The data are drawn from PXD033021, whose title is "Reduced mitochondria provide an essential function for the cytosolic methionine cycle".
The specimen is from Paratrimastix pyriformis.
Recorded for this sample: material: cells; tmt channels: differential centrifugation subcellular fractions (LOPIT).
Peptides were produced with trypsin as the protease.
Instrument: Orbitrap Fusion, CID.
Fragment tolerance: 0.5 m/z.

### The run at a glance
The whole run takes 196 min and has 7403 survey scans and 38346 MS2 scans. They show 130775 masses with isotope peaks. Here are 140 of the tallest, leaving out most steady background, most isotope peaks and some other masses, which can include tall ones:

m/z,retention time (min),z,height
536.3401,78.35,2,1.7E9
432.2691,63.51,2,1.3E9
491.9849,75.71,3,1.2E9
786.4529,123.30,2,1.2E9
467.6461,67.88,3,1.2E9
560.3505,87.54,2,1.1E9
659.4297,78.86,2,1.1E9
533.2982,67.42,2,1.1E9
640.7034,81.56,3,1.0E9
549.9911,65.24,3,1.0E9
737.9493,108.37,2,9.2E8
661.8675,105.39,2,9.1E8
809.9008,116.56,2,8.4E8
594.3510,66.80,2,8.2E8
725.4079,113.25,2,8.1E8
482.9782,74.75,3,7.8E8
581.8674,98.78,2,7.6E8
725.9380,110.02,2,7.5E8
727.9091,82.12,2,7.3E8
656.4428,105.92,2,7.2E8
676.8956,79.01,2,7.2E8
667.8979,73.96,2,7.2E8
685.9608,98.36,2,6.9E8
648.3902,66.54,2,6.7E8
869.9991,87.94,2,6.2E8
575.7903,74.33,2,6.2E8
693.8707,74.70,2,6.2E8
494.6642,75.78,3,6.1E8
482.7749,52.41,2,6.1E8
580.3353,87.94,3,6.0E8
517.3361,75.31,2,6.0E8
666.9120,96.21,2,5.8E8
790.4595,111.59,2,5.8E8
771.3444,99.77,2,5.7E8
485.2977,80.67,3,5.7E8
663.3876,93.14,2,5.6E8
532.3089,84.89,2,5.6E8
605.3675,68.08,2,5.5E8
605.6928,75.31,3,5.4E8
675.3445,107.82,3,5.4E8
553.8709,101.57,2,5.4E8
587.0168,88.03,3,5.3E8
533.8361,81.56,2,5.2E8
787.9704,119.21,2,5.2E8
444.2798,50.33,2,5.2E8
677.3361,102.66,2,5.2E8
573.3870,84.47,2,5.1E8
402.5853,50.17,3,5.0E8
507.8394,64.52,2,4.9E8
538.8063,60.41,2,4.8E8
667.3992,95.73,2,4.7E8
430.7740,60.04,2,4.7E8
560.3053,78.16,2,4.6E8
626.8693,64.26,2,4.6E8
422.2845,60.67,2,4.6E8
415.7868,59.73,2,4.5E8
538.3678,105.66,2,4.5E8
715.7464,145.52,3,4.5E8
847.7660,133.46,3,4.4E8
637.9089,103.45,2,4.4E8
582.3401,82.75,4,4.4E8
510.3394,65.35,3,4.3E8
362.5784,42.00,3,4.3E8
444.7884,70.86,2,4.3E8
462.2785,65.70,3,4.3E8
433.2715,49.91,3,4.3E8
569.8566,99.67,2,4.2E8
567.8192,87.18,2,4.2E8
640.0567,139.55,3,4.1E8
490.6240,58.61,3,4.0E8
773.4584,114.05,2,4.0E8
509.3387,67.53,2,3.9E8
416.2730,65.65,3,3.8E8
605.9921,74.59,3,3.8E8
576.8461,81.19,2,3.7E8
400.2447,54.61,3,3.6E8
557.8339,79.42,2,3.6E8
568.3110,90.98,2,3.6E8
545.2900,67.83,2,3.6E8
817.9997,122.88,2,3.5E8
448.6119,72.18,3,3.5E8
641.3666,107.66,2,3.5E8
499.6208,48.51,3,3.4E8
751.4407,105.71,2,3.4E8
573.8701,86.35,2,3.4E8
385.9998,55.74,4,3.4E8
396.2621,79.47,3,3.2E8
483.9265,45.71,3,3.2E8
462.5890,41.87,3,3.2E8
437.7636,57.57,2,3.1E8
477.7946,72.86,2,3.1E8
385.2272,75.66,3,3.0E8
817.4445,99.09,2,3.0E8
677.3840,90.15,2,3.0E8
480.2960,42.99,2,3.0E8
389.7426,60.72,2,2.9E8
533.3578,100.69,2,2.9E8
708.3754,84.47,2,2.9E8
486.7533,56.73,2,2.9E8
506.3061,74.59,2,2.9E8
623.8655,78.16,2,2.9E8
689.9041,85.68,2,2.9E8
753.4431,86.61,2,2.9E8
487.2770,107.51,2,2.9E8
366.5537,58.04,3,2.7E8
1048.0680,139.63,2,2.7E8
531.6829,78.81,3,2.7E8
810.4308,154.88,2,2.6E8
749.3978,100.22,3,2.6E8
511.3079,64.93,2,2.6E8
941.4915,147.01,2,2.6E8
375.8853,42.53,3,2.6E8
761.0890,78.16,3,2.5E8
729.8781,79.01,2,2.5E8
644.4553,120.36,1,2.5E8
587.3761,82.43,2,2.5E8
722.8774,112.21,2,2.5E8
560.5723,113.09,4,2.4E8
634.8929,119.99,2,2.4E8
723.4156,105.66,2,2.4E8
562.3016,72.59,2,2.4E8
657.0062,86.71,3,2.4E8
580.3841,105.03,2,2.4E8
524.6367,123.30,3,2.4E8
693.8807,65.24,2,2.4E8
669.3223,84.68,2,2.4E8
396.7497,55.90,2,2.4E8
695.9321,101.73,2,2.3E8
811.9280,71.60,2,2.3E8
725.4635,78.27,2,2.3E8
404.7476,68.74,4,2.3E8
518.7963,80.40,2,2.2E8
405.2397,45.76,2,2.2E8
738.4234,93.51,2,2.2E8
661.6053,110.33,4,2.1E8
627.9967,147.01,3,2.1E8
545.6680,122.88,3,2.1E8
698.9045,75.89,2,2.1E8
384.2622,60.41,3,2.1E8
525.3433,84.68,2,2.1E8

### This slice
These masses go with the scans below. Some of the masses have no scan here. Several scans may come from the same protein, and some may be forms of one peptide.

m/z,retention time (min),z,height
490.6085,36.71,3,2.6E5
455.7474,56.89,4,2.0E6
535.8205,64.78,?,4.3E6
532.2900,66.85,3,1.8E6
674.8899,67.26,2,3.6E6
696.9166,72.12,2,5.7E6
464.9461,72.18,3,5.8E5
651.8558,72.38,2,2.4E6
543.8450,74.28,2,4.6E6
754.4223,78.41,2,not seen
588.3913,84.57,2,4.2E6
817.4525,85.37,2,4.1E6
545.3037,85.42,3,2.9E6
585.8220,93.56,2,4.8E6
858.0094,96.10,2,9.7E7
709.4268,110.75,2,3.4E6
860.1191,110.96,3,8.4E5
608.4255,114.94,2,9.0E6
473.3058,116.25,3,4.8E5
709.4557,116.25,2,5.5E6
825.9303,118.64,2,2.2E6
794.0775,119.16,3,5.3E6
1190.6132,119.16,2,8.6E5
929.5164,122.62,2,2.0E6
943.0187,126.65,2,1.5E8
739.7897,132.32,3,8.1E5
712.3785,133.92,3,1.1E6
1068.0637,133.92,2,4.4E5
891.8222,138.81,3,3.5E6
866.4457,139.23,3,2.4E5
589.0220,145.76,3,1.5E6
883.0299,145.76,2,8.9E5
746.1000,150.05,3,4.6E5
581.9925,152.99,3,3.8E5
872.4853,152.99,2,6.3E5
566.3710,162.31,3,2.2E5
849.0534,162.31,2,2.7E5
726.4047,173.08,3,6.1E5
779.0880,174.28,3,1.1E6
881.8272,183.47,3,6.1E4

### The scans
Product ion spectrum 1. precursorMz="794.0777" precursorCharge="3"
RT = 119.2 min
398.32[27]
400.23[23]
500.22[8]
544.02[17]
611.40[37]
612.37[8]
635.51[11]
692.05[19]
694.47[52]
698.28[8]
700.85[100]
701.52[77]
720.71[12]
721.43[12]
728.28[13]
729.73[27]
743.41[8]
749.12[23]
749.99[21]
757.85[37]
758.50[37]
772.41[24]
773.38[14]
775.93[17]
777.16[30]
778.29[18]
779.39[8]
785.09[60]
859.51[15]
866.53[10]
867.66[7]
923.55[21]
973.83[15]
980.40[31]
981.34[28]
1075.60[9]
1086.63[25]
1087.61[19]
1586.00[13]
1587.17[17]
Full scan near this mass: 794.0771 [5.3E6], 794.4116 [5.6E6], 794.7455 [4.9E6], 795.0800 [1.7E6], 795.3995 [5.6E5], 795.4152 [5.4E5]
Identified fragments: 398.32 (y8 2+); 400.23 (y4); 544.02 (b8 2+); 611.40 (y6); 612.37 (y6 isotope); 692.05 (b11-H2O 2+); 698.28 (y7); 700.85 (b11 2+); 720.71 (b12-H2O 2+); 729.73 (b12 2+); 749.12 (b13-H2O 2+); 757.85 (b13 2+); 772.41 (b4); 773.38 (b4 isotope); 859.51 (b5); 866.53 (y9); 867.66 (y9 isotope); 923.55 (y10); 980.40 (y11); 1086.63 (b8); 1087.61 (b8 isotope); 1586.00 (b14)
Interpretation: (tmt)-WENLSGGLSNLGGAPSPNPAGR [very strong, 99%]

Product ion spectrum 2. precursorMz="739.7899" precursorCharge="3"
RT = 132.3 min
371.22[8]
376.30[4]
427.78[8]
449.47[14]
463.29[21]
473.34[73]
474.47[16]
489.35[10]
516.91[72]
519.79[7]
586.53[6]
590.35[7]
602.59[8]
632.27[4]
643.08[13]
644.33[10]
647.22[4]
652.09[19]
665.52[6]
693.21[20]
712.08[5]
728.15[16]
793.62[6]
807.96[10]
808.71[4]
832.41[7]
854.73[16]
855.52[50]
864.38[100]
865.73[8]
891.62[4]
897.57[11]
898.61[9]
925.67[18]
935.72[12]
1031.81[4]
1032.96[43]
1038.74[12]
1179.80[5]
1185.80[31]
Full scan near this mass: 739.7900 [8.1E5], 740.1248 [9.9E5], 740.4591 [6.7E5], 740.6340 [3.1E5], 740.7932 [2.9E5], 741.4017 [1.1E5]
Identified fragments: 376.30 (y1); 463.29 (b8 2+); 489.35 (y2); 516.91 (y7 2+); 590.35 (y8 2+); 602.59 (y3); 647.22 (y9 2+); 854.73 (b7); 925.67 (b8); 935.72 (y6); 1032.96 (y7); 1038.74 (b9); 1179.80 (y8); 1185.80 (b10)
Interpretation: (tmt)-QAGSAPLAIFPPVHLLK(tmt) [very strong, 99%]

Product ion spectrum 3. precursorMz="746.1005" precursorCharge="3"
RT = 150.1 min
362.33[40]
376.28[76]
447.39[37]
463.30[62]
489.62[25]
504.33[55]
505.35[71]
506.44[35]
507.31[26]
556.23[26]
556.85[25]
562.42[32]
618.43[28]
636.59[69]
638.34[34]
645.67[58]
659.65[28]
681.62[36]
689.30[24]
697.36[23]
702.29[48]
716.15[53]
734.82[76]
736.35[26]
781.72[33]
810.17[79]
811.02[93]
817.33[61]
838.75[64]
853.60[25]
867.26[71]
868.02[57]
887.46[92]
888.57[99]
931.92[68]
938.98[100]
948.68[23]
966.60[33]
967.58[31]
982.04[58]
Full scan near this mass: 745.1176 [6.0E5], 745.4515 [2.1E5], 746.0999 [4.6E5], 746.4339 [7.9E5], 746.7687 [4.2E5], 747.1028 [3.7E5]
Identified fragments: 376.28 (y1); 505.35 (y2); 556.23 (b9 2+); 618.43 (y3); 638.34 (b10 2+); 681.62 (b11 2+); 697.36 (b5); 736.35 (b12-H2O 2+); 810.17 (b13 2+)
Interpretation: (tmt)-VAALISIDVYSQELEK(tmt) [strong, 90%]

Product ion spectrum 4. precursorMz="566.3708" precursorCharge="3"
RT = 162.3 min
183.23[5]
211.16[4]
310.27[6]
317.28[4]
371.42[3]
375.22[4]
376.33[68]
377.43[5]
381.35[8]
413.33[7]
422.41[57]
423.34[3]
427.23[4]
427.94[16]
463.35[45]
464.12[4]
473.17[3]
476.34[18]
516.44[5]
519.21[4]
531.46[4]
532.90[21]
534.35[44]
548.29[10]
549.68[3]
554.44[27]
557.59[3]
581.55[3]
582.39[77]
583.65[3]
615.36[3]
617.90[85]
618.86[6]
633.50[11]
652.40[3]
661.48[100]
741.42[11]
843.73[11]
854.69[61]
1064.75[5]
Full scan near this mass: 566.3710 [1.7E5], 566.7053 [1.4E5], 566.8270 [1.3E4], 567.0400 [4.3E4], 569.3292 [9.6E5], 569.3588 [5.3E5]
Identified fragments: 317.28 (y4 2+); 376.33 (y1); 377.43 (y1 isotope); 413.33 (y6-H2O 2+); 422.41 (y6 2+); 427.94 (b6 2+); 463.35 (y2); 476.34 (b7 2+); 516.44 (y3-H2O); 532.90 (b8 2+); 534.35 (y3); 582.39 (b9 2+); 615.36 (y4-H2O); 617.90 (b10 2+); 633.50 (y4); 661.48 (b11 2+); 741.42 (b5); 843.73 (y6); 854.69 (b6); 1064.75 (b8)
Interpretation: (tmt)-GLDLLLPLVASK(tmt) [very strong, 99%]

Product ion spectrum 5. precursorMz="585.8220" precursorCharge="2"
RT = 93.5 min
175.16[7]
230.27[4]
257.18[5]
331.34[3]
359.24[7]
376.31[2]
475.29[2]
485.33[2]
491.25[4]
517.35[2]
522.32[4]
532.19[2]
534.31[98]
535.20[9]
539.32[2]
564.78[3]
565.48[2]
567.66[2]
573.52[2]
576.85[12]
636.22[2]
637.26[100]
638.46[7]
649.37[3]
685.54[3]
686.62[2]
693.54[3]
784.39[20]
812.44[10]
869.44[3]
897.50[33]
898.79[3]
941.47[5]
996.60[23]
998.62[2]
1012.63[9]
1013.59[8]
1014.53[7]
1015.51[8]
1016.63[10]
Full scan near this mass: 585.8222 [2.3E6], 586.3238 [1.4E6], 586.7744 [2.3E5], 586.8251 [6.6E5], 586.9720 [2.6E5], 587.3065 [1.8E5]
Identified fragments: 175.16 (y1); 257.18 (y2-NH3); 331.34 (a1); 359.24 (b1); 517.35 (y4-NH3); 522.32 (b2); 534.31 (y4); 535.20 (y4 isotope); 576.85 (parent-H2O 2+); 637.26 (b3); 638.46 (b3 isotope); 649.37 (y5); 784.39 (b4); 812.44 (y6); 869.44 (a5); 897.50 (b5); 996.60 (b6)
Interpretation: (tmt)-EYDFIVR [very strong, 99%]

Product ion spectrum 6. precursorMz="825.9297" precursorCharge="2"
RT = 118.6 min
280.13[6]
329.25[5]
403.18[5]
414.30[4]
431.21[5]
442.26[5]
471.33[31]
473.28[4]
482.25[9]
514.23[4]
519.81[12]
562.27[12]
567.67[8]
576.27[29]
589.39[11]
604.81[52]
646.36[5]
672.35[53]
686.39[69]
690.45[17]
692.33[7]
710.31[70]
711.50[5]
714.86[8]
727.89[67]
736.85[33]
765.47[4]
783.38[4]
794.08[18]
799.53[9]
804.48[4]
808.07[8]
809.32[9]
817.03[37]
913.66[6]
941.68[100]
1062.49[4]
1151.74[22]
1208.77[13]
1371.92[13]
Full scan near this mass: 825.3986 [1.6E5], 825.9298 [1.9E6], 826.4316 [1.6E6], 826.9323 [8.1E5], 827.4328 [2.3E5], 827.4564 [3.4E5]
Identified fragments: none
Interpretation: none found

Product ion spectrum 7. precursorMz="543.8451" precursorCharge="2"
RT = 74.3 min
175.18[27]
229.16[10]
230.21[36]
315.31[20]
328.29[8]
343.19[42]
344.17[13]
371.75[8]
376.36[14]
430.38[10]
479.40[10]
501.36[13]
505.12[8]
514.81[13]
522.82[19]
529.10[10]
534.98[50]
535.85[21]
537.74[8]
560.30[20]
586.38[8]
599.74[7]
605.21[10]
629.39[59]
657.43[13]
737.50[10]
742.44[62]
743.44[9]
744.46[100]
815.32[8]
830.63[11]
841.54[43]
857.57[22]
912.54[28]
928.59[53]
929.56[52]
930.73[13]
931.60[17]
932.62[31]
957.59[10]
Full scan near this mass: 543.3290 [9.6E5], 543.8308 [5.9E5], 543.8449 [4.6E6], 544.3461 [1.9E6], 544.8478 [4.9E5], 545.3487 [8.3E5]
Identified fragments: 175.18 (y1); 229.16 (y2-NH3); 315.31 (a1); 328.29 (y3-NH3); 343.19 (b1); 371.75 (b5 2+); 430.38 (b2); 501.36 (b3); 534.98 (parent-H2O 2+); 586.38 (y5); 629.39 (b4); 657.43 (y6); 742.44 (b5); 743.44 (b5 isotope); 744.46 (y7); 841.54 (b6); 912.54 (b7)
Interpretation: (tmt)-LSAQIVAR [very strong, 99%]

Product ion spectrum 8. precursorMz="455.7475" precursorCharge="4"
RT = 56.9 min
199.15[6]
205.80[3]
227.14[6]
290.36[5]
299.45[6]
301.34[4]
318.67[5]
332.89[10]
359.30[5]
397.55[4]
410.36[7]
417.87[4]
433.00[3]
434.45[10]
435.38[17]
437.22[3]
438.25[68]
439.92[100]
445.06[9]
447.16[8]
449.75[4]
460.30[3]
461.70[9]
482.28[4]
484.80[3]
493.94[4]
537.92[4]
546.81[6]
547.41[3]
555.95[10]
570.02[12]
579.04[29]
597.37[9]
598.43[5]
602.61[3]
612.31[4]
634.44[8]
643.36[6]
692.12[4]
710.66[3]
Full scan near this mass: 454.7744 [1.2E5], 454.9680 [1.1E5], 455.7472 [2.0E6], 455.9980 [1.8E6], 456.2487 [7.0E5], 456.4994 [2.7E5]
Identified fragments: 301.34 (b1); 332.89 (b4 2+); 359.30 (y3); 410.36 (a2); 438.25 (b2); 460.30 (y4); 461.70 (y12 3+); 493.94 (y8 2+); 555.95 (b8 2+); 570.02 (y10-H2O 2+); 579.04 (y10 2+); 597.37 (y5); 612.31 (b9 2+); 643.36 (y11 2+); 692.12 (y12 2+)
Interpretation: (tmt)-AHPEGIEM(ox)IHTIAR [very strong, 99%]

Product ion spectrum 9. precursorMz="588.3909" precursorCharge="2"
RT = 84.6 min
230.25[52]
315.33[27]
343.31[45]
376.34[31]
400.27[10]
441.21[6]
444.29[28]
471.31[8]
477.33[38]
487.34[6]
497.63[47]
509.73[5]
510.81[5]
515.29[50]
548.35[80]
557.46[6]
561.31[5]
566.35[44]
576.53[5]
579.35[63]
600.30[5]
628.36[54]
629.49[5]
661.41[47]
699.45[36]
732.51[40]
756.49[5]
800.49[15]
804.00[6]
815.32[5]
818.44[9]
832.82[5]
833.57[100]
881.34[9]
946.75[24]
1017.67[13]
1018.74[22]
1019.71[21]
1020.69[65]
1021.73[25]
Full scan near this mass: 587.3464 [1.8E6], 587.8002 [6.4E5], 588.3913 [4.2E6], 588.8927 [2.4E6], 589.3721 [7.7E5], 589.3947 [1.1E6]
Identified fragments: 315.33 (a1); 343.31 (b1); 376.34 (y1); 444.29 (b2); 477.33 (y2); 487.34 (a3); 515.29 (b3); 548.35 (y3); 579.35 (parent-H2O 2+); 628.36 (b4); 629.49 (b4 isotope); 661.41 (y4); 699.45 (b5); 732.51 (y5); 800.49 (b6); 833.57 (y6)
Interpretation: (tmt)-LTAIATK(tmt) [very strong, 99%]

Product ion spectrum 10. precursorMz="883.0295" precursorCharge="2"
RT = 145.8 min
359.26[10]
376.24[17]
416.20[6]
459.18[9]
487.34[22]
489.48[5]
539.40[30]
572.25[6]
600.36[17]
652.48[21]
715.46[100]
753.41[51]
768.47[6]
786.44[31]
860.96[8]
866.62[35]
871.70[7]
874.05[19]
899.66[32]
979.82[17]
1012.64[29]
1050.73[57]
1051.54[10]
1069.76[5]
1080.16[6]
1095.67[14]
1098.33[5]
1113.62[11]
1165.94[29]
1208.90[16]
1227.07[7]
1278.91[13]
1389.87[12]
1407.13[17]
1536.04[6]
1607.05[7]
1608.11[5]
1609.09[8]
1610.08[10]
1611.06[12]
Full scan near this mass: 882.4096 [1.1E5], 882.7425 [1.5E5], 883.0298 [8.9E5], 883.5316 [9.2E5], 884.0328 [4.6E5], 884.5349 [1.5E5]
Identified fragments: 359.26 (b1); 376.24 (y1); 416.20 (b2); 487.34 (b3); 539.40 (y2); 600.36 (b4); 652.48 (y3); 715.46 (b5); 753.41 (y4); 768.47 (b6-H2O); 786.44 (b6); 866.62 (y5); 871.70 (a7); 874.05 (parent-H2O 2+); 899.66 (b7); 979.82 (y6); 1012.64 (b8); 1050.73 (y7); 1051.54 (y7 isotope); 1095.67 (b9-H2O); 1113.62 (b9); 1165.94 (y8); 1208.90 (b10-H2O); 1278.91 (y9); 1389.87 (b11)
Interpretation: (tmt)-EGAIDALITLYK(tmt) [very strong, 99%]

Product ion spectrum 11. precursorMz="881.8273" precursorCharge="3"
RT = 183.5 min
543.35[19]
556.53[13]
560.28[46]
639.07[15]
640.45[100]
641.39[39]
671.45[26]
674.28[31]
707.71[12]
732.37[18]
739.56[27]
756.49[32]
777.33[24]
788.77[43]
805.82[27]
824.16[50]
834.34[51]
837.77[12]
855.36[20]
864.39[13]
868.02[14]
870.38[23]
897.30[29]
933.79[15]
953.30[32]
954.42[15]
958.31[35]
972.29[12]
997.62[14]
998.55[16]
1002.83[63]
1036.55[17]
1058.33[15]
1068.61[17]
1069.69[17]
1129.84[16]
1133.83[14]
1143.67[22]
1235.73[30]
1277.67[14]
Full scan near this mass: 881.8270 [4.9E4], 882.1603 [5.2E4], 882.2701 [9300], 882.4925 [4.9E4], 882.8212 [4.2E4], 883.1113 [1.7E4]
Identified fragments: 543.35 (y5 or b3); 640.45 (y6); 641.39 (y6 isotope); 674.28 (b4); 732.37 (b12 2+); 739.56 (y7); 788.77 (b13 2+); 824.16 (b14 2+); 870.38 (b6); 953.30 (b16 2+); 997.62 (y9); 1002.83 (b17 2+); 1068.61 (y10)
Interpretation: (tmt)-TLVMPVTSAFGELAEEVPLAALR [strong, 90%]

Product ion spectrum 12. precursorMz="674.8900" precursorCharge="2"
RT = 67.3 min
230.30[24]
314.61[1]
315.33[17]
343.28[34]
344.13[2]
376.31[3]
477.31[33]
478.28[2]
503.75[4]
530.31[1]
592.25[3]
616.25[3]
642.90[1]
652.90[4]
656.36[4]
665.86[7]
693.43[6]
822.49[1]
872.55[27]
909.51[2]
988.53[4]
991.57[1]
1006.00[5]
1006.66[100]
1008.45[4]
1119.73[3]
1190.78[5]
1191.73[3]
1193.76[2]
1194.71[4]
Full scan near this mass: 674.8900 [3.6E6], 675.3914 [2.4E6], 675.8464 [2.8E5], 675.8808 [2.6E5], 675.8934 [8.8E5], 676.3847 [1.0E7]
Identified fragments: 315.33 (a1); 343.28 (b1); 376.31 (y1); 477.31 (y2); 478.28 (y2 isotope); 503.75 (y7 2+); 592.25 (y3); 656.36 (b4); 665.86 (parent-H2O 2+); 693.43 (y4); 822.49 (y5); 872.55 (b6); 909.51 (y6); 988.53 (y7-H2O); 1006.66 (y7)
Interpretation: (tmt)-IPSETDTK(tmt) [very strong, 99%]

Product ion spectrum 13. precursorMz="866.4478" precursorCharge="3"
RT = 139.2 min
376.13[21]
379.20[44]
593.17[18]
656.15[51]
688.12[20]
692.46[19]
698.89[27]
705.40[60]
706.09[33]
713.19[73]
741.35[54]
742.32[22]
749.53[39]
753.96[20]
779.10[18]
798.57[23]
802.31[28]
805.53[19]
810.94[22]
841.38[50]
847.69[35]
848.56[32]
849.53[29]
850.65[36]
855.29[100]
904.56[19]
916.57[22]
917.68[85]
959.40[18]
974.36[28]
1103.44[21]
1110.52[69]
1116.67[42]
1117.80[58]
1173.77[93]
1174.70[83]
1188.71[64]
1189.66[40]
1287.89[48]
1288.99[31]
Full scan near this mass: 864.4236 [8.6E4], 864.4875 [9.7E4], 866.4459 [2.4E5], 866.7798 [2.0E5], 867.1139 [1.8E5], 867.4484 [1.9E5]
Identified fragments: 379.20 (y3); 593.17 (y5); 656.15 (y12 2+); 692.46 (y6); 705.40 (y13 2+); 713.19 (b11 2+); 741.35 (b12 2+); 753.96 (y14-H2O 2+); 802.31 (b5); 805.53 (y7); 841.38 (y16 2+); 847.69 (b14 2+); 904.56 (y8); 917.68 (b6); 974.36 (b7); 1110.52 (b19 2+); 1116.67 (y10); 1173.77 (y11); 1174.70 (y11 isotope); 1188.71 (b9); 1189.66 (b9 isotope); 1287.89 (b10); 1288.99 (b10 isotope)
Interpretation: (tmt)-DITGWDGVDVHGPDVIVVDGFR [very strong, 99%]

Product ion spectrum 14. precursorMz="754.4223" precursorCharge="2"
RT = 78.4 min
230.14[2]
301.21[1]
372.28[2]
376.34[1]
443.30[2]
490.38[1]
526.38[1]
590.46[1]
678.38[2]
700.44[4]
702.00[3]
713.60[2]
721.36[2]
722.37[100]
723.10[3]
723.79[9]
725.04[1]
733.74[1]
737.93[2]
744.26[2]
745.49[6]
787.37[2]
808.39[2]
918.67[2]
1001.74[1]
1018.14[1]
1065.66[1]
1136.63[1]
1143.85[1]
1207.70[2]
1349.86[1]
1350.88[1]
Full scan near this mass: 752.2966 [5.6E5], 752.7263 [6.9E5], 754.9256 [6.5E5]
Identified fragments: 301.21 (b1); 372.28 (b2); 376.34 (y1); 443.30 (b3); 490.38 (y2); 700.44 (y4); 721.36 (b5); 745.49 (parent-H2O 2+); 787.37 (y5); 808.39 (b6)
Interpretation: (tmt)-AAAM(ox)MSPLNK(tmt) [strong, 85%] or another sequence or form [very weak, 15%]

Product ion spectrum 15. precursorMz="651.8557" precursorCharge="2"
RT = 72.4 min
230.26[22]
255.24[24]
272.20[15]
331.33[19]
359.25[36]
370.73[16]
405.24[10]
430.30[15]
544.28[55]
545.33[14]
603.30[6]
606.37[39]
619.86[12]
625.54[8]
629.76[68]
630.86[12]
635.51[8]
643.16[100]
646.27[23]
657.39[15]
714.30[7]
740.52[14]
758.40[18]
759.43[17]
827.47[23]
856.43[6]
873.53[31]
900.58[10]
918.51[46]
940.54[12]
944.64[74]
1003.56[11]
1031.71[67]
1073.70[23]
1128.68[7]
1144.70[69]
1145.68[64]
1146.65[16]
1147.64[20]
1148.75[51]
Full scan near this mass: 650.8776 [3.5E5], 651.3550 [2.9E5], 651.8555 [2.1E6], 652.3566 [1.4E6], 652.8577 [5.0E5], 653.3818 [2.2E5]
Identified fragments: 255.24 (y2-NH3); 272.20 (y2); 331.33 (a1); 359.25 (b1); 430.30 (b2); 544.28 (b3); 545.33 (y4); 643.16 (parent-H2O 2+); 646.27 (y5); 657.39 (b4); 740.52 (b5-H2O); 758.40 (b5); 759.43 (y6); 856.43 (y7-NH3); 873.53 (y7); 918.51 (b6); 944.64 (y8); 1003.56 (a7); 1031.71 (b7); 1128.68 (b8)
Interpretation: (tmt)-EANITC(cam)IPR [very strong, 99%]

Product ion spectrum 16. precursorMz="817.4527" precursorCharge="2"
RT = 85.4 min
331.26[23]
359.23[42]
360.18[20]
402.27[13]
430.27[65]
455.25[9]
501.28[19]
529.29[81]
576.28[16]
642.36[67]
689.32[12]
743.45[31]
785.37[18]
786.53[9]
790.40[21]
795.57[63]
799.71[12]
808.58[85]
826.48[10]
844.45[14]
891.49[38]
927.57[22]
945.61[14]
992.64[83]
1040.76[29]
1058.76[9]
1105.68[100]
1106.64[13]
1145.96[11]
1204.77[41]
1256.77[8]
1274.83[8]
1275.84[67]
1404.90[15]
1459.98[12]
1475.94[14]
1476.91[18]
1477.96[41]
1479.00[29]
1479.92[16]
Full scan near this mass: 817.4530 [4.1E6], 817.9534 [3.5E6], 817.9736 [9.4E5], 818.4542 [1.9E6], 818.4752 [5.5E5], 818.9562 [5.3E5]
Identified fragments: 331.26 (a1); 359.23 (b1); 360.18 (y3); 402.27 (a2); 430.27 (b2); 501.28 (a3); 529.29 (b3); 576.28 (y5); 642.36 (b4); 689.32 (y6); 743.45 (b5); 790.40 (y7); 808.58 (parent-H2O 2+); 826.48 (b6-H2O); 844.45 (b6); 891.49 (y8); 927.57 (b7-H2O); 945.61 (b7); 992.64 (y9); 1040.76 (b8-H2O); 1058.76 (b8); 1105.68 (y10); 1106.64 (y10 isotope); 1204.77 (y11); 1256.77 (b10-H2O); 1274.83 (b10); 1275.84 (y12)
Interpretation: (tmt)-EAVLTTTISENAR [very strong, 99%]

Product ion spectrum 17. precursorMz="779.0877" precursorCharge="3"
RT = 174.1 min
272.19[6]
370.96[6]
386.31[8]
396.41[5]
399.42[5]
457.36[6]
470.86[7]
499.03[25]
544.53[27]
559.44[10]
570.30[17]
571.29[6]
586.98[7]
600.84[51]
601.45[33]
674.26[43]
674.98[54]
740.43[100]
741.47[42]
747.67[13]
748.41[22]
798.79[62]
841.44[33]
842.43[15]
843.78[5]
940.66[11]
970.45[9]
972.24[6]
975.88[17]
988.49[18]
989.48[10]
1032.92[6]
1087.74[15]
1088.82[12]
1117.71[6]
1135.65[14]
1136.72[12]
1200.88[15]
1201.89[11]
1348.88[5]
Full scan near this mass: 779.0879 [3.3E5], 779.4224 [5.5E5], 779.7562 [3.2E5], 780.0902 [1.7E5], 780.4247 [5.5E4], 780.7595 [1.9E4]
Identified fragments: 272.19 (y2); 370.96 (y7 2+); 386.31 (y3); 470.86 (b6 2+); 544.53 (b7 2+); 559.44 (y10-H2O 2+); 570.30 (b3); 571.29 (b3 isotope); 600.84 (b8 2+); 674.26 (b9 2+); 740.43 (y7); 741.47 (y7 isotope); 748.41 (b10 2+); 798.79 (b11 2+); 841.44 (y8); 842.43 (y8 isotope); 940.66 (b6); 970.45 (y9-H2O); 975.88 (b15 2+); 988.49 (y9); 989.48 (y9 isotope); 1032.92 (b16 2+); 1087.74 (b7); 1088.82 (b7 isotope); 1117.71 (y10-H2O); 1135.65 (y10); 1136.72 (y10 isotope); 1200.88 (b8); 1201.89 (b8 isotope)
Interpretation: (tmt)-VQIPLC(cam)FIFFTPADANPR [very strong, 99%]

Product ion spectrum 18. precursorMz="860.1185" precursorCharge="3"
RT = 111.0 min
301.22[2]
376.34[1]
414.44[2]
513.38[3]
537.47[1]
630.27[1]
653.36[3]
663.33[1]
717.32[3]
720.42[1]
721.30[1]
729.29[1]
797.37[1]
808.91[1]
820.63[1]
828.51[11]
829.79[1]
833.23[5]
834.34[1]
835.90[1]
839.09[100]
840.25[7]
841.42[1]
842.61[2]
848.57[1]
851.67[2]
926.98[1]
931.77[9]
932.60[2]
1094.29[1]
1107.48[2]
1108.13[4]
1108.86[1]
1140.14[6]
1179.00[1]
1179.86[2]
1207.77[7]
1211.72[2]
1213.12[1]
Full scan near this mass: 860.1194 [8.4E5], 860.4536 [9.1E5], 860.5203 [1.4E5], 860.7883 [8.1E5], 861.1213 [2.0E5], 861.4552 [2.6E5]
Identified fragments: 301.22 (b1); 717.32 (b5); 931.77 (y14 2+)
Interpretation: (tmt)-APM(ox)GDSIRPEWMELGTSVK(tmt) [strong, 90%]

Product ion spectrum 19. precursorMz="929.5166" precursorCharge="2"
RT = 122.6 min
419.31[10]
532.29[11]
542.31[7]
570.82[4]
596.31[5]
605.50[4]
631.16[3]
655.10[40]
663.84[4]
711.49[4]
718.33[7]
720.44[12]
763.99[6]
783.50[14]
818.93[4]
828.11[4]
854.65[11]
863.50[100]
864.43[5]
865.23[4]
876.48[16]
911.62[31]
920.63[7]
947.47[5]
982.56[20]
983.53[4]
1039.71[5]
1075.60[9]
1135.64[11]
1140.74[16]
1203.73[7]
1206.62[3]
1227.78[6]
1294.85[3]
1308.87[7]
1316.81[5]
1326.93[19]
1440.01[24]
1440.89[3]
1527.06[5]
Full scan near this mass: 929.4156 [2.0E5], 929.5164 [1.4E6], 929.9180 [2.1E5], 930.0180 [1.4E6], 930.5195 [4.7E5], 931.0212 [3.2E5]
Identified fragments: none
Interpretation: unidentified

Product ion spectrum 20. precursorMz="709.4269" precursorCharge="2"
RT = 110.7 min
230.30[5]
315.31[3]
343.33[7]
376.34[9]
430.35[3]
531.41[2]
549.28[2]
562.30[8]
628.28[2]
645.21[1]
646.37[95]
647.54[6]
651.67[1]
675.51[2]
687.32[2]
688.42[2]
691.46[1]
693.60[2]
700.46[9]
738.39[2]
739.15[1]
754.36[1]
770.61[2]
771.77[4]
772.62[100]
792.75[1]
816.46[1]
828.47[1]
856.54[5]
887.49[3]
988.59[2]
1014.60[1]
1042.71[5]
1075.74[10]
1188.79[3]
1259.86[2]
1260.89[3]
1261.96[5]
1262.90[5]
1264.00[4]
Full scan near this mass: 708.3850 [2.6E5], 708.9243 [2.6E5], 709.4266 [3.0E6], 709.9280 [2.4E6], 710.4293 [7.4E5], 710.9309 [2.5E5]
Identified fragments: 315.31 (a1); 343.33 (b1); 376.34 (y1); 430.35 (b2); 531.41 (b3); 562.30 (y2); 628.28 (b4-H2O); 646.37 (b4); 647.54 (b4 isotope); 675.51 (y3); 700.46 (parent-H2O 2+); 772.62 (y4); 856.54 (b6); 887.49 (y5); 988.59 (y6); 1042.71 (b7); 1075.74 (y7)
Interpretation: (tmt)-LSTDPLWK(tmt) [very strong, 99%]

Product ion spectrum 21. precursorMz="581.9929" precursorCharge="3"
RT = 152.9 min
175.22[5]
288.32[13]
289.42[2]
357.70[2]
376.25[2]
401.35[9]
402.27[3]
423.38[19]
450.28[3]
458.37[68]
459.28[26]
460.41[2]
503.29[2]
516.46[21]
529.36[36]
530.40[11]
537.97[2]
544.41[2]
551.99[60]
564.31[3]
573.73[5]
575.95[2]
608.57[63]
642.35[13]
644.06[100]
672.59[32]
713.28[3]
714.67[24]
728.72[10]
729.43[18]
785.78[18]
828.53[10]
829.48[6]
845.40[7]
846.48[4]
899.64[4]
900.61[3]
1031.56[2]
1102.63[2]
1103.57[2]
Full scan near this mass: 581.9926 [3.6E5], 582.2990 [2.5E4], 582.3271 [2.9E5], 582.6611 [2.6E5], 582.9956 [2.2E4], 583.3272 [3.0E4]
Identified fragments: 175.22 (y1); 288.32 (y2); 401.35 (y3); 402.27 (y3 isotope); 423.38 (b7 2+); 458.37 (y4); 459.28 (y4 isotope); 529.36 (y5); 530.40 (y5 isotope); 551.99 (b10 2+); 608.57 (b11 2+); 642.35 (y6); 644.06 (b12 2+); 672.59 (b13 2+); 714.67 (b6); 728.72 (b14 2+); 785.78 (b15 2+); 828.53 (y8); 829.48 (y8 isotope); 845.40 (b7); 846.48 (b7 isotope); 899.64 (y9); 900.61 (y9 isotope); 1031.56 (b9); 1102.63 (b10); 1103.57 (b10 isotope)
Interpretation: (tmt)-ALGDAGMADALAGLLR [very strong, 99%]

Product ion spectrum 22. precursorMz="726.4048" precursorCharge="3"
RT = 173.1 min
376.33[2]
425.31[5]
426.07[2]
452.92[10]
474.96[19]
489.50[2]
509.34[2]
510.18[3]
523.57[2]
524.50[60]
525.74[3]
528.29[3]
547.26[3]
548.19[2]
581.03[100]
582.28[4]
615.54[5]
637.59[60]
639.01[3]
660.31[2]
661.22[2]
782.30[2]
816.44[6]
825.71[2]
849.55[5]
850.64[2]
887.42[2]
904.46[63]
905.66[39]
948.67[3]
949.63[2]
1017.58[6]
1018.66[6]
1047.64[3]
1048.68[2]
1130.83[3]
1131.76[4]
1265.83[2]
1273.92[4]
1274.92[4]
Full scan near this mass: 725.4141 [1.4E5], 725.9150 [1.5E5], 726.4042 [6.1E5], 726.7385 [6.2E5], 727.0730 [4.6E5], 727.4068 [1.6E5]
Identified fragments: 452.92 (y7 2+); 474.96 (b6 2+); 524.50 (b7 2+); 547.26 (y4); 581.03 (b8 2+); 615.54 (y10 2+); 637.59 (b9 2+); 660.31 (y5); 849.55 (b5); 850.64 (b5 isotope); 887.42 (y7-NH3); 904.46 (y7); 948.67 (b6); 949.63 (b6 isotope); 1017.58 (y8); 1047.64 (b7); 1048.68 (b7 isotope); 1130.83 (y9); 1273.92 (b9)
Interpretation: (tmt)-YAWQAVVLLPFIDEQR [strong, 90%]

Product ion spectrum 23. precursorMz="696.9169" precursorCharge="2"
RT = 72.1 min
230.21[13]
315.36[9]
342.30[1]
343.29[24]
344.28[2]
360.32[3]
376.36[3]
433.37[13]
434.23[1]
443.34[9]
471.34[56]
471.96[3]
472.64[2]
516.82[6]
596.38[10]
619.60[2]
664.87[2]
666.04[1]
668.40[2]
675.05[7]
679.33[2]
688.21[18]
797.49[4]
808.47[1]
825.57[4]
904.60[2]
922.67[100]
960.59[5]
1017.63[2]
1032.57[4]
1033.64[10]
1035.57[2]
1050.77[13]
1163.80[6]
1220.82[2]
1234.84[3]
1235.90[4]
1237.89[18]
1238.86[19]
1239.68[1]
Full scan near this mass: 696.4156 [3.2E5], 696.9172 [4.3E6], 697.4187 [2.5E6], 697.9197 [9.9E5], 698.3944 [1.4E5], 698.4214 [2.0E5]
Identified fragments: 315.36 (a1); 343.29 (b1); 376.36 (y1); 433.37 (y2); 434.23 (y2 isotope); 443.34 (a2); 471.34 (b2); 516.82 (y7-H2O 2+); 596.38 (y3); 668.40 (a4); 688.21 (parent-H2O 2+); 797.49 (b5); 808.47 (y5-NH3); 825.57 (y5); 904.60 (y6-H2O); 922.67 (y6); 960.59 (b6); 1017.63 (b7); 1032.57 (y7-H2O); 1033.64 (y7-NH3); 1050.77 (y7)
Interpretation: (tmt)-LQPQTYGK(tmt) [very strong, 99%]

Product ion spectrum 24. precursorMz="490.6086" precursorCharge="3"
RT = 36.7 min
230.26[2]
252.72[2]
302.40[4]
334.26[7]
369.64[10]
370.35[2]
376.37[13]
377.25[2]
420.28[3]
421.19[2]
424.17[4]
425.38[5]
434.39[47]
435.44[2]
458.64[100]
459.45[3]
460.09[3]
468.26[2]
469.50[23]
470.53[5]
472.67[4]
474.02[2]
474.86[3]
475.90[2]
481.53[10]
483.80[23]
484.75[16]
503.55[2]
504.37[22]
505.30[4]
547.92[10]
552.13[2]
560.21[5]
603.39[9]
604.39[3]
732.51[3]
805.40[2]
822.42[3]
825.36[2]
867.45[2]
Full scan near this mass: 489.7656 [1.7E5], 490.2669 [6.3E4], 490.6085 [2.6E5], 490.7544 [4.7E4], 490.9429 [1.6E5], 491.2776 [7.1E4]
Identified fragments: 252.72 (y2 2+); 302.40 (y3 2+); 334.26 (b4 2+); 369.64 (b5 2+); 376.37 (y1); 377.25 (y1 isotope); 424.17 (b2); 434.39 (b6 2+); 474.86 (b7-H2O 2+); 483.80 (b7 2+); 504.37 (y2); 505.30 (y2 isotope); 547.92 (b8 2+); 603.39 (y3); 604.39 (y3 isotope); 732.51 (y4); 867.45 (b6)
Interpretation: (tmt)-GHQDAEVQK(tmt) [very strong, 99%]

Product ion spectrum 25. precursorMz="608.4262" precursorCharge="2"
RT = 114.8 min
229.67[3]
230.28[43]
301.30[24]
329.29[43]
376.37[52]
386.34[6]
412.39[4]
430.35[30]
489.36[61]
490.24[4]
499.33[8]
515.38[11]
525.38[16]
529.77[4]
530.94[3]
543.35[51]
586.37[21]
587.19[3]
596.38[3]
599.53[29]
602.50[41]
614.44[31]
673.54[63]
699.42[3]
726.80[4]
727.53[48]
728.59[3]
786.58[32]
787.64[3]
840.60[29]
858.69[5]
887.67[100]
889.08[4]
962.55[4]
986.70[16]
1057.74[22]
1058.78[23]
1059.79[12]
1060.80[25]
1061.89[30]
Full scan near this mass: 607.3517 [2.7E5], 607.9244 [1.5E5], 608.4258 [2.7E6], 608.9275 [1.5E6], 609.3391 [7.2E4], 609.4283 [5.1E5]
Identified fragments: 301.30 (a1); 329.29 (b1); 376.37 (y1); 412.39 (b2-H2O); 430.35 (b2); 489.36 (y2); 490.24 (y2 isotope); 515.38 (a3); 525.38 (b3-H2O); 543.35 (b3); 586.37 (a4); 596.38 (b4-H2O); 599.53 (parent-H2O 2+); 602.50 (y3); 614.44 (b4); 673.54 (y4); 727.53 (b5); 728.59 (b5 isotope); 786.58 (y5); 787.64 (y5 isotope); 840.60 (b6); 887.67 (y6)
Interpretation: (tmt)-VTLAILK(tmt) [weak, 50%] or (tmt)-VTLALLK(tmt) [weak, 50%]
The sequence fits with Ile and with Leu.

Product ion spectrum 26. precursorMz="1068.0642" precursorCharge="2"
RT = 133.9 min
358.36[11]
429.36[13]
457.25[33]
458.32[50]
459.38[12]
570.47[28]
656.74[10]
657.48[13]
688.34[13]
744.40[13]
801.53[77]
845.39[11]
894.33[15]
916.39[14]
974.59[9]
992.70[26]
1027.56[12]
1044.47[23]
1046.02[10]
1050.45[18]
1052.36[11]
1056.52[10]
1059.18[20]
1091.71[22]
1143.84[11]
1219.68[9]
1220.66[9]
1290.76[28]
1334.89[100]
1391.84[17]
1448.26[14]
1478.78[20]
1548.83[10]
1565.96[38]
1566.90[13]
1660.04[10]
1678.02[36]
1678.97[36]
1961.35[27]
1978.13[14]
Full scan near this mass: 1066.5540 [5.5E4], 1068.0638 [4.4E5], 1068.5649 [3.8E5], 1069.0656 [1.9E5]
Identified fragments: 358.36 (b2); 429.36 (a3); 457.25 (b3); 458.32 (y4); 459.38 (y4 isotope); 570.47 (b4); 657.48 (b5); 688.34 (y6); 801.53 (y7); 916.39 (y8); 974.59 (b8-H2O); 992.70 (b8); 1027.56 (y9-NH3); 1044.47 (y9); 1059.18 (parent-H2O 2+); 1091.71 (b9); 1143.84 (y10); 1219.68 (b10); 1290.76 (y11); 1334.89 (b11); 1391.84 (y12); 1478.78 (y13); 1548.83 (y14-NH3 or b13); 1565.96 (y14); 1566.90 (y14 isotope); 1660.04 (b14-H2O); 1678.02 (b14); 1678.97 (y15)
Interpretation: (tmt)-AGVLSSTFVQDLTEPADR [very strong, 99%]

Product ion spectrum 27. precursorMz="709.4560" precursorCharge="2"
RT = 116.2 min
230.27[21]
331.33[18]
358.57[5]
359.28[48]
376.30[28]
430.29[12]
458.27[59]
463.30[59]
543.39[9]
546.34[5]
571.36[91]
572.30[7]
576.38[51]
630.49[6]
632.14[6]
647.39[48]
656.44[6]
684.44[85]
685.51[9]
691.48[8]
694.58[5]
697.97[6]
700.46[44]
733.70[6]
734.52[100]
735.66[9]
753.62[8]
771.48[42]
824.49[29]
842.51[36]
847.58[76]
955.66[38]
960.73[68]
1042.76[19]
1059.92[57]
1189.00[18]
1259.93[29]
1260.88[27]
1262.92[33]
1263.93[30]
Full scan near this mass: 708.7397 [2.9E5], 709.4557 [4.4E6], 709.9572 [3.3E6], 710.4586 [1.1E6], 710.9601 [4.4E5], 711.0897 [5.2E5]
Identified fragments: 331.33 (a1); 359.28 (b1); 376.30 (y1); 430.29 (a2); 458.27 (b2); 463.30 (y2); 543.39 (a3); 571.36 (b3); 572.30 (b3 isotope); 576.38 (y3); 630.49 (y4-NH3); 647.39 (y4); 656.44 (a4); 684.44 (b4); 685.51 (b4 isotope); 700.46 (parent-H2O 2+); 734.52 (y5); 735.66 (y5 isotope); 753.62 (b5-H2O); 771.48 (b5); 824.49 (b6-H2O); 842.51 (b6); 847.58 (y6); 955.66 (b7); 960.73 (y7); 1042.76 (b8 or y8-NH3)
Interpretation: (tmt)-EVLLSALSK(tmt) [very strong, 99%]

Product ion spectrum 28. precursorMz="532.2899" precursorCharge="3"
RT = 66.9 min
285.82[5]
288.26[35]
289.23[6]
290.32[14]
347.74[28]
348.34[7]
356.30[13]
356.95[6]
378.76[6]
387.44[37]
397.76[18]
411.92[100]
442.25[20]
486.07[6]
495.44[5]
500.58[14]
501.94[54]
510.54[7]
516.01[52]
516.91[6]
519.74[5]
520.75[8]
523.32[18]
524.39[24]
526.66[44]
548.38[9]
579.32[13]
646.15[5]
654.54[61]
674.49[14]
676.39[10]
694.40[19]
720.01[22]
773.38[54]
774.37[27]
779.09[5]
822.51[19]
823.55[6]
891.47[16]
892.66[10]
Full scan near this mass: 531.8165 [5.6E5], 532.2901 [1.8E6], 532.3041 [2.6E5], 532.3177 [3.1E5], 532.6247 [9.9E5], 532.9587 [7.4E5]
Identified fragments: 288.26 (y2); 290.32 (b3 2+); 347.74 (b4 2+); 387.44 (y6 2+); 411.92 (b5 2+); 442.25 (b2); 524.39 (b7 2+); 526.66 (parent-H2O 3+); 548.38 (y4); 579.32 (b3); 654.54 (b9 2+); 676.39 (y5 or b4-H2O); 694.40 (b4); 773.38 (y6); 774.37 (y6 isotope); 822.51 (b5); 823.55 (b5 isotope)
Interpretation: (tmt)-IVHDQPQMEIR [very strong, 99%]

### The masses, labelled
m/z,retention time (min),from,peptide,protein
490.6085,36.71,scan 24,(tmt)-GHQDAEVQK(tmt),V-type proton ATPase subunit H (A0ABQ8UIR4)
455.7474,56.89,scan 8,(tmt)-AHPEGIEM(ox)IHTIAR,V-type proton ATPase subunit H (A0ABQ8UIR4)
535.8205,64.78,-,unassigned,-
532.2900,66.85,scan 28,(tmt)-IVHDQPQMEIR,Uncharacterized protein (A0ABQ8UI28)
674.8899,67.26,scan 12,(tmt)-IPSETDTK(tmt),Syntaxin 16 (A0ABQ8UCJ2)
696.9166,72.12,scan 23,(tmt)-LQPQTYGK(tmt),Nucleolar complex protein 4 (A0ABQ8URZ4)
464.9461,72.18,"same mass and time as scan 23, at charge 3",(tmt)-LQPQTYGK(tmt),Nucleolar complex protein 4 (A0ABQ8URZ4)
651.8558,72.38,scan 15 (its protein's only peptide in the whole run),(tmt)-EANITC(cam)IPR,Cation-transporting ATPase 13A2 (A0ABQ8USG8) (rests on one peptide)
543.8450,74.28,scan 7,(tmt)-LSAQIVAR,Ion-transporting P-type ATPase (A0ABQ8UL26)
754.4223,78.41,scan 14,(tmt)-AAAM(ox)MSPLNK(tmt),V-type proton ATPase subunit H (A0ABQ8UIR4)
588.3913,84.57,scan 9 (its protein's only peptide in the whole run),(tmt)-LTAIATK(tmt),DNA-directed RNA polymerase II subunit rpb3 (A0ABQ8UV80) (rests on one peptide)
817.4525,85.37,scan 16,(tmt)-EAVLTTTISENAR,Glia maturation factor beta (A0ABQ8UG72)
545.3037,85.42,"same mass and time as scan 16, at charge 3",(tmt)-EAVLTTTISENAR,Glia maturation factor beta (A0ABQ8UG72)
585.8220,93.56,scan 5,(tmt)-EYDFIVR,V-type proton ATPase subunit H (A0ABQ8UIR4)
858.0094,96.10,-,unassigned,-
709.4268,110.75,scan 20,(tmt)-LSTDPLWK(tmt),5'-3' exoribonuclease 2 (A0ABQ8UNX3)
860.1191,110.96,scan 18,(tmt)-APM(ox)GDSIRPEWMELGTSVK(tmt),Syntaxin 16 (A0ABQ8UCJ2)
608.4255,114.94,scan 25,(tmt)-VTLAILK(tmt) (I or L uncertain),V-type proton ATPase subunit H (A0ABQ8UIR4)
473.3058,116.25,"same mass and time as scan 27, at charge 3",(tmt)-EVLLSALSK(tmt),V-type proton ATPase subunit H (A0ABQ8UIR4)
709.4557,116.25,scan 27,(tmt)-EVLLSALSK(tmt),V-type proton ATPase subunit H (A0ABQ8UIR4)
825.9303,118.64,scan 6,unassigned,-
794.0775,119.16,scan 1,(tmt)-WENLSGGLSNLGGAPSPNPAGR,V-type proton ATPase subunit H (A0ABQ8UIR4)
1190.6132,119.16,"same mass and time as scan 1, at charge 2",(tmt)-WENLSGGLSNLGGAPSPNPAGR,V-type proton ATPase subunit H (A0ABQ8UIR4)
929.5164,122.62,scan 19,unassigned,-
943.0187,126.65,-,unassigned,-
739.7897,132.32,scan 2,(tmt)-QAGSAPLAIFPPVHLLK(tmt),Nucleolar complex protein 4 (A0ABQ8URZ4)
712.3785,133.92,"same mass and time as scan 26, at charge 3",(tmt)-AGVLSSTFVQDLTEPADR,Uncharacterized protein (A0ABQ8UI28)
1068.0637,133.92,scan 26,(tmt)-AGVLSSTFVQDLTEPADR,Uncharacterized protein (A0ABQ8UI28)
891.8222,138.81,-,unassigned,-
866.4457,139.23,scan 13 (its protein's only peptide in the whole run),(tmt)-DITGWDGVDVHGPDVIVVDGFR,Uncharacterized protein (A0ABQ8UIH3) (rests on one peptide)
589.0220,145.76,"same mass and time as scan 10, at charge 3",(tmt)-EGAIDALITLYK(tmt),5'-3' exoribonuclease 2 (A0ABQ8UNX3)
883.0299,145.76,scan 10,(tmt)-EGAIDALITLYK(tmt),5'-3' exoribonuclease 2 (A0ABQ8UNX3)
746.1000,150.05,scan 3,(tmt)-VAALISIDVYSQELEK(tmt),V-type proton ATPase subunit H (A0ABQ8UIR4)
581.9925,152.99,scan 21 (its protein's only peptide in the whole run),(tmt)-ALGDAGMADALAGLLR,Uncharacterized protein (A0ABQ8UMS7) (rests on one peptide)
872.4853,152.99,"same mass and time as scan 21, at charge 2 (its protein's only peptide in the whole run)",(tmt)-ALGDAGMADALAGLLR,Uncharacterized protein (A0ABQ8UMS7) (rests on one peptide)
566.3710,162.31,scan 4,(tmt)-GLDLLLPLVASK(tmt),V-type proton ATPase subunit H (A0ABQ8UIR4)
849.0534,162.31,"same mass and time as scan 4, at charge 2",(tmt)-GLDLLLPLVASK(tmt),V-type proton ATPase subunit H (A0ABQ8UIR4)
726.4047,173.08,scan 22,(tmt)-YAWQAVVLLPFIDEQR,5'-3' exoribonuclease 2 (A0ABQ8UNX3)
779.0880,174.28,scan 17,(tmt)-VQIPLC(cam)FIFFTPADANPR,Glia maturation factor beta (A0ABQ8UG72)
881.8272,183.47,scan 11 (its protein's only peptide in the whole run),(tmt)-TLVMPVTSAFGELAEEVPLAALR,Uncharacterized protein (A0ABQ8UV56) (rests on one peptide)

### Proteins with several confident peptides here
- Scans 1, 3, 4, 5, 8, 14, 24, 25 and 27: 9 peptides of V-type proton ATPase subunit H (PAPYR_4911, A0ABQ8UIR4). These scans cover residues 48-54, 69-77, 97-110, 201-212, 264-270, 319-334, 414-422 and 436-467 of its 478 residues.
- Scans 2 and 23: 2 peptides of Nucleolar complex protein 4 (PAPYR_1605, A0ABQ8URZ4). These scans cover residues 188-195 and 476-492 of its 531 residues.
- Scans 10, 20 and 22: 3 peptides of 5'-3' exoribonuclease 2 (PAPYR_5818, A0ABQ8UNX3). These scans cover residues 213-220, 389-400 and 959-974 of its 1527 residues.
- Scans 12 and 18: 2 peptides of Syntaxin 16 (PAPYR_8240, A0ABQ8UCJ2). These scans cover residues 340-358 and 415-422 of its 611 residues.
- Scans 16 and 17: 2 peptides of Glia maturation factor beta (PAPYR_7412, A0ABQ8UG72). These scans cover residues 4-16 and 81-98 of its 140 residues.
- Scans 26 and 28: 2 peptides of Uncharacterized protein (PAPYR_6917, A0ABQ8UI28). These scans cover residues 17-34 and 287-297 of its 401 residues.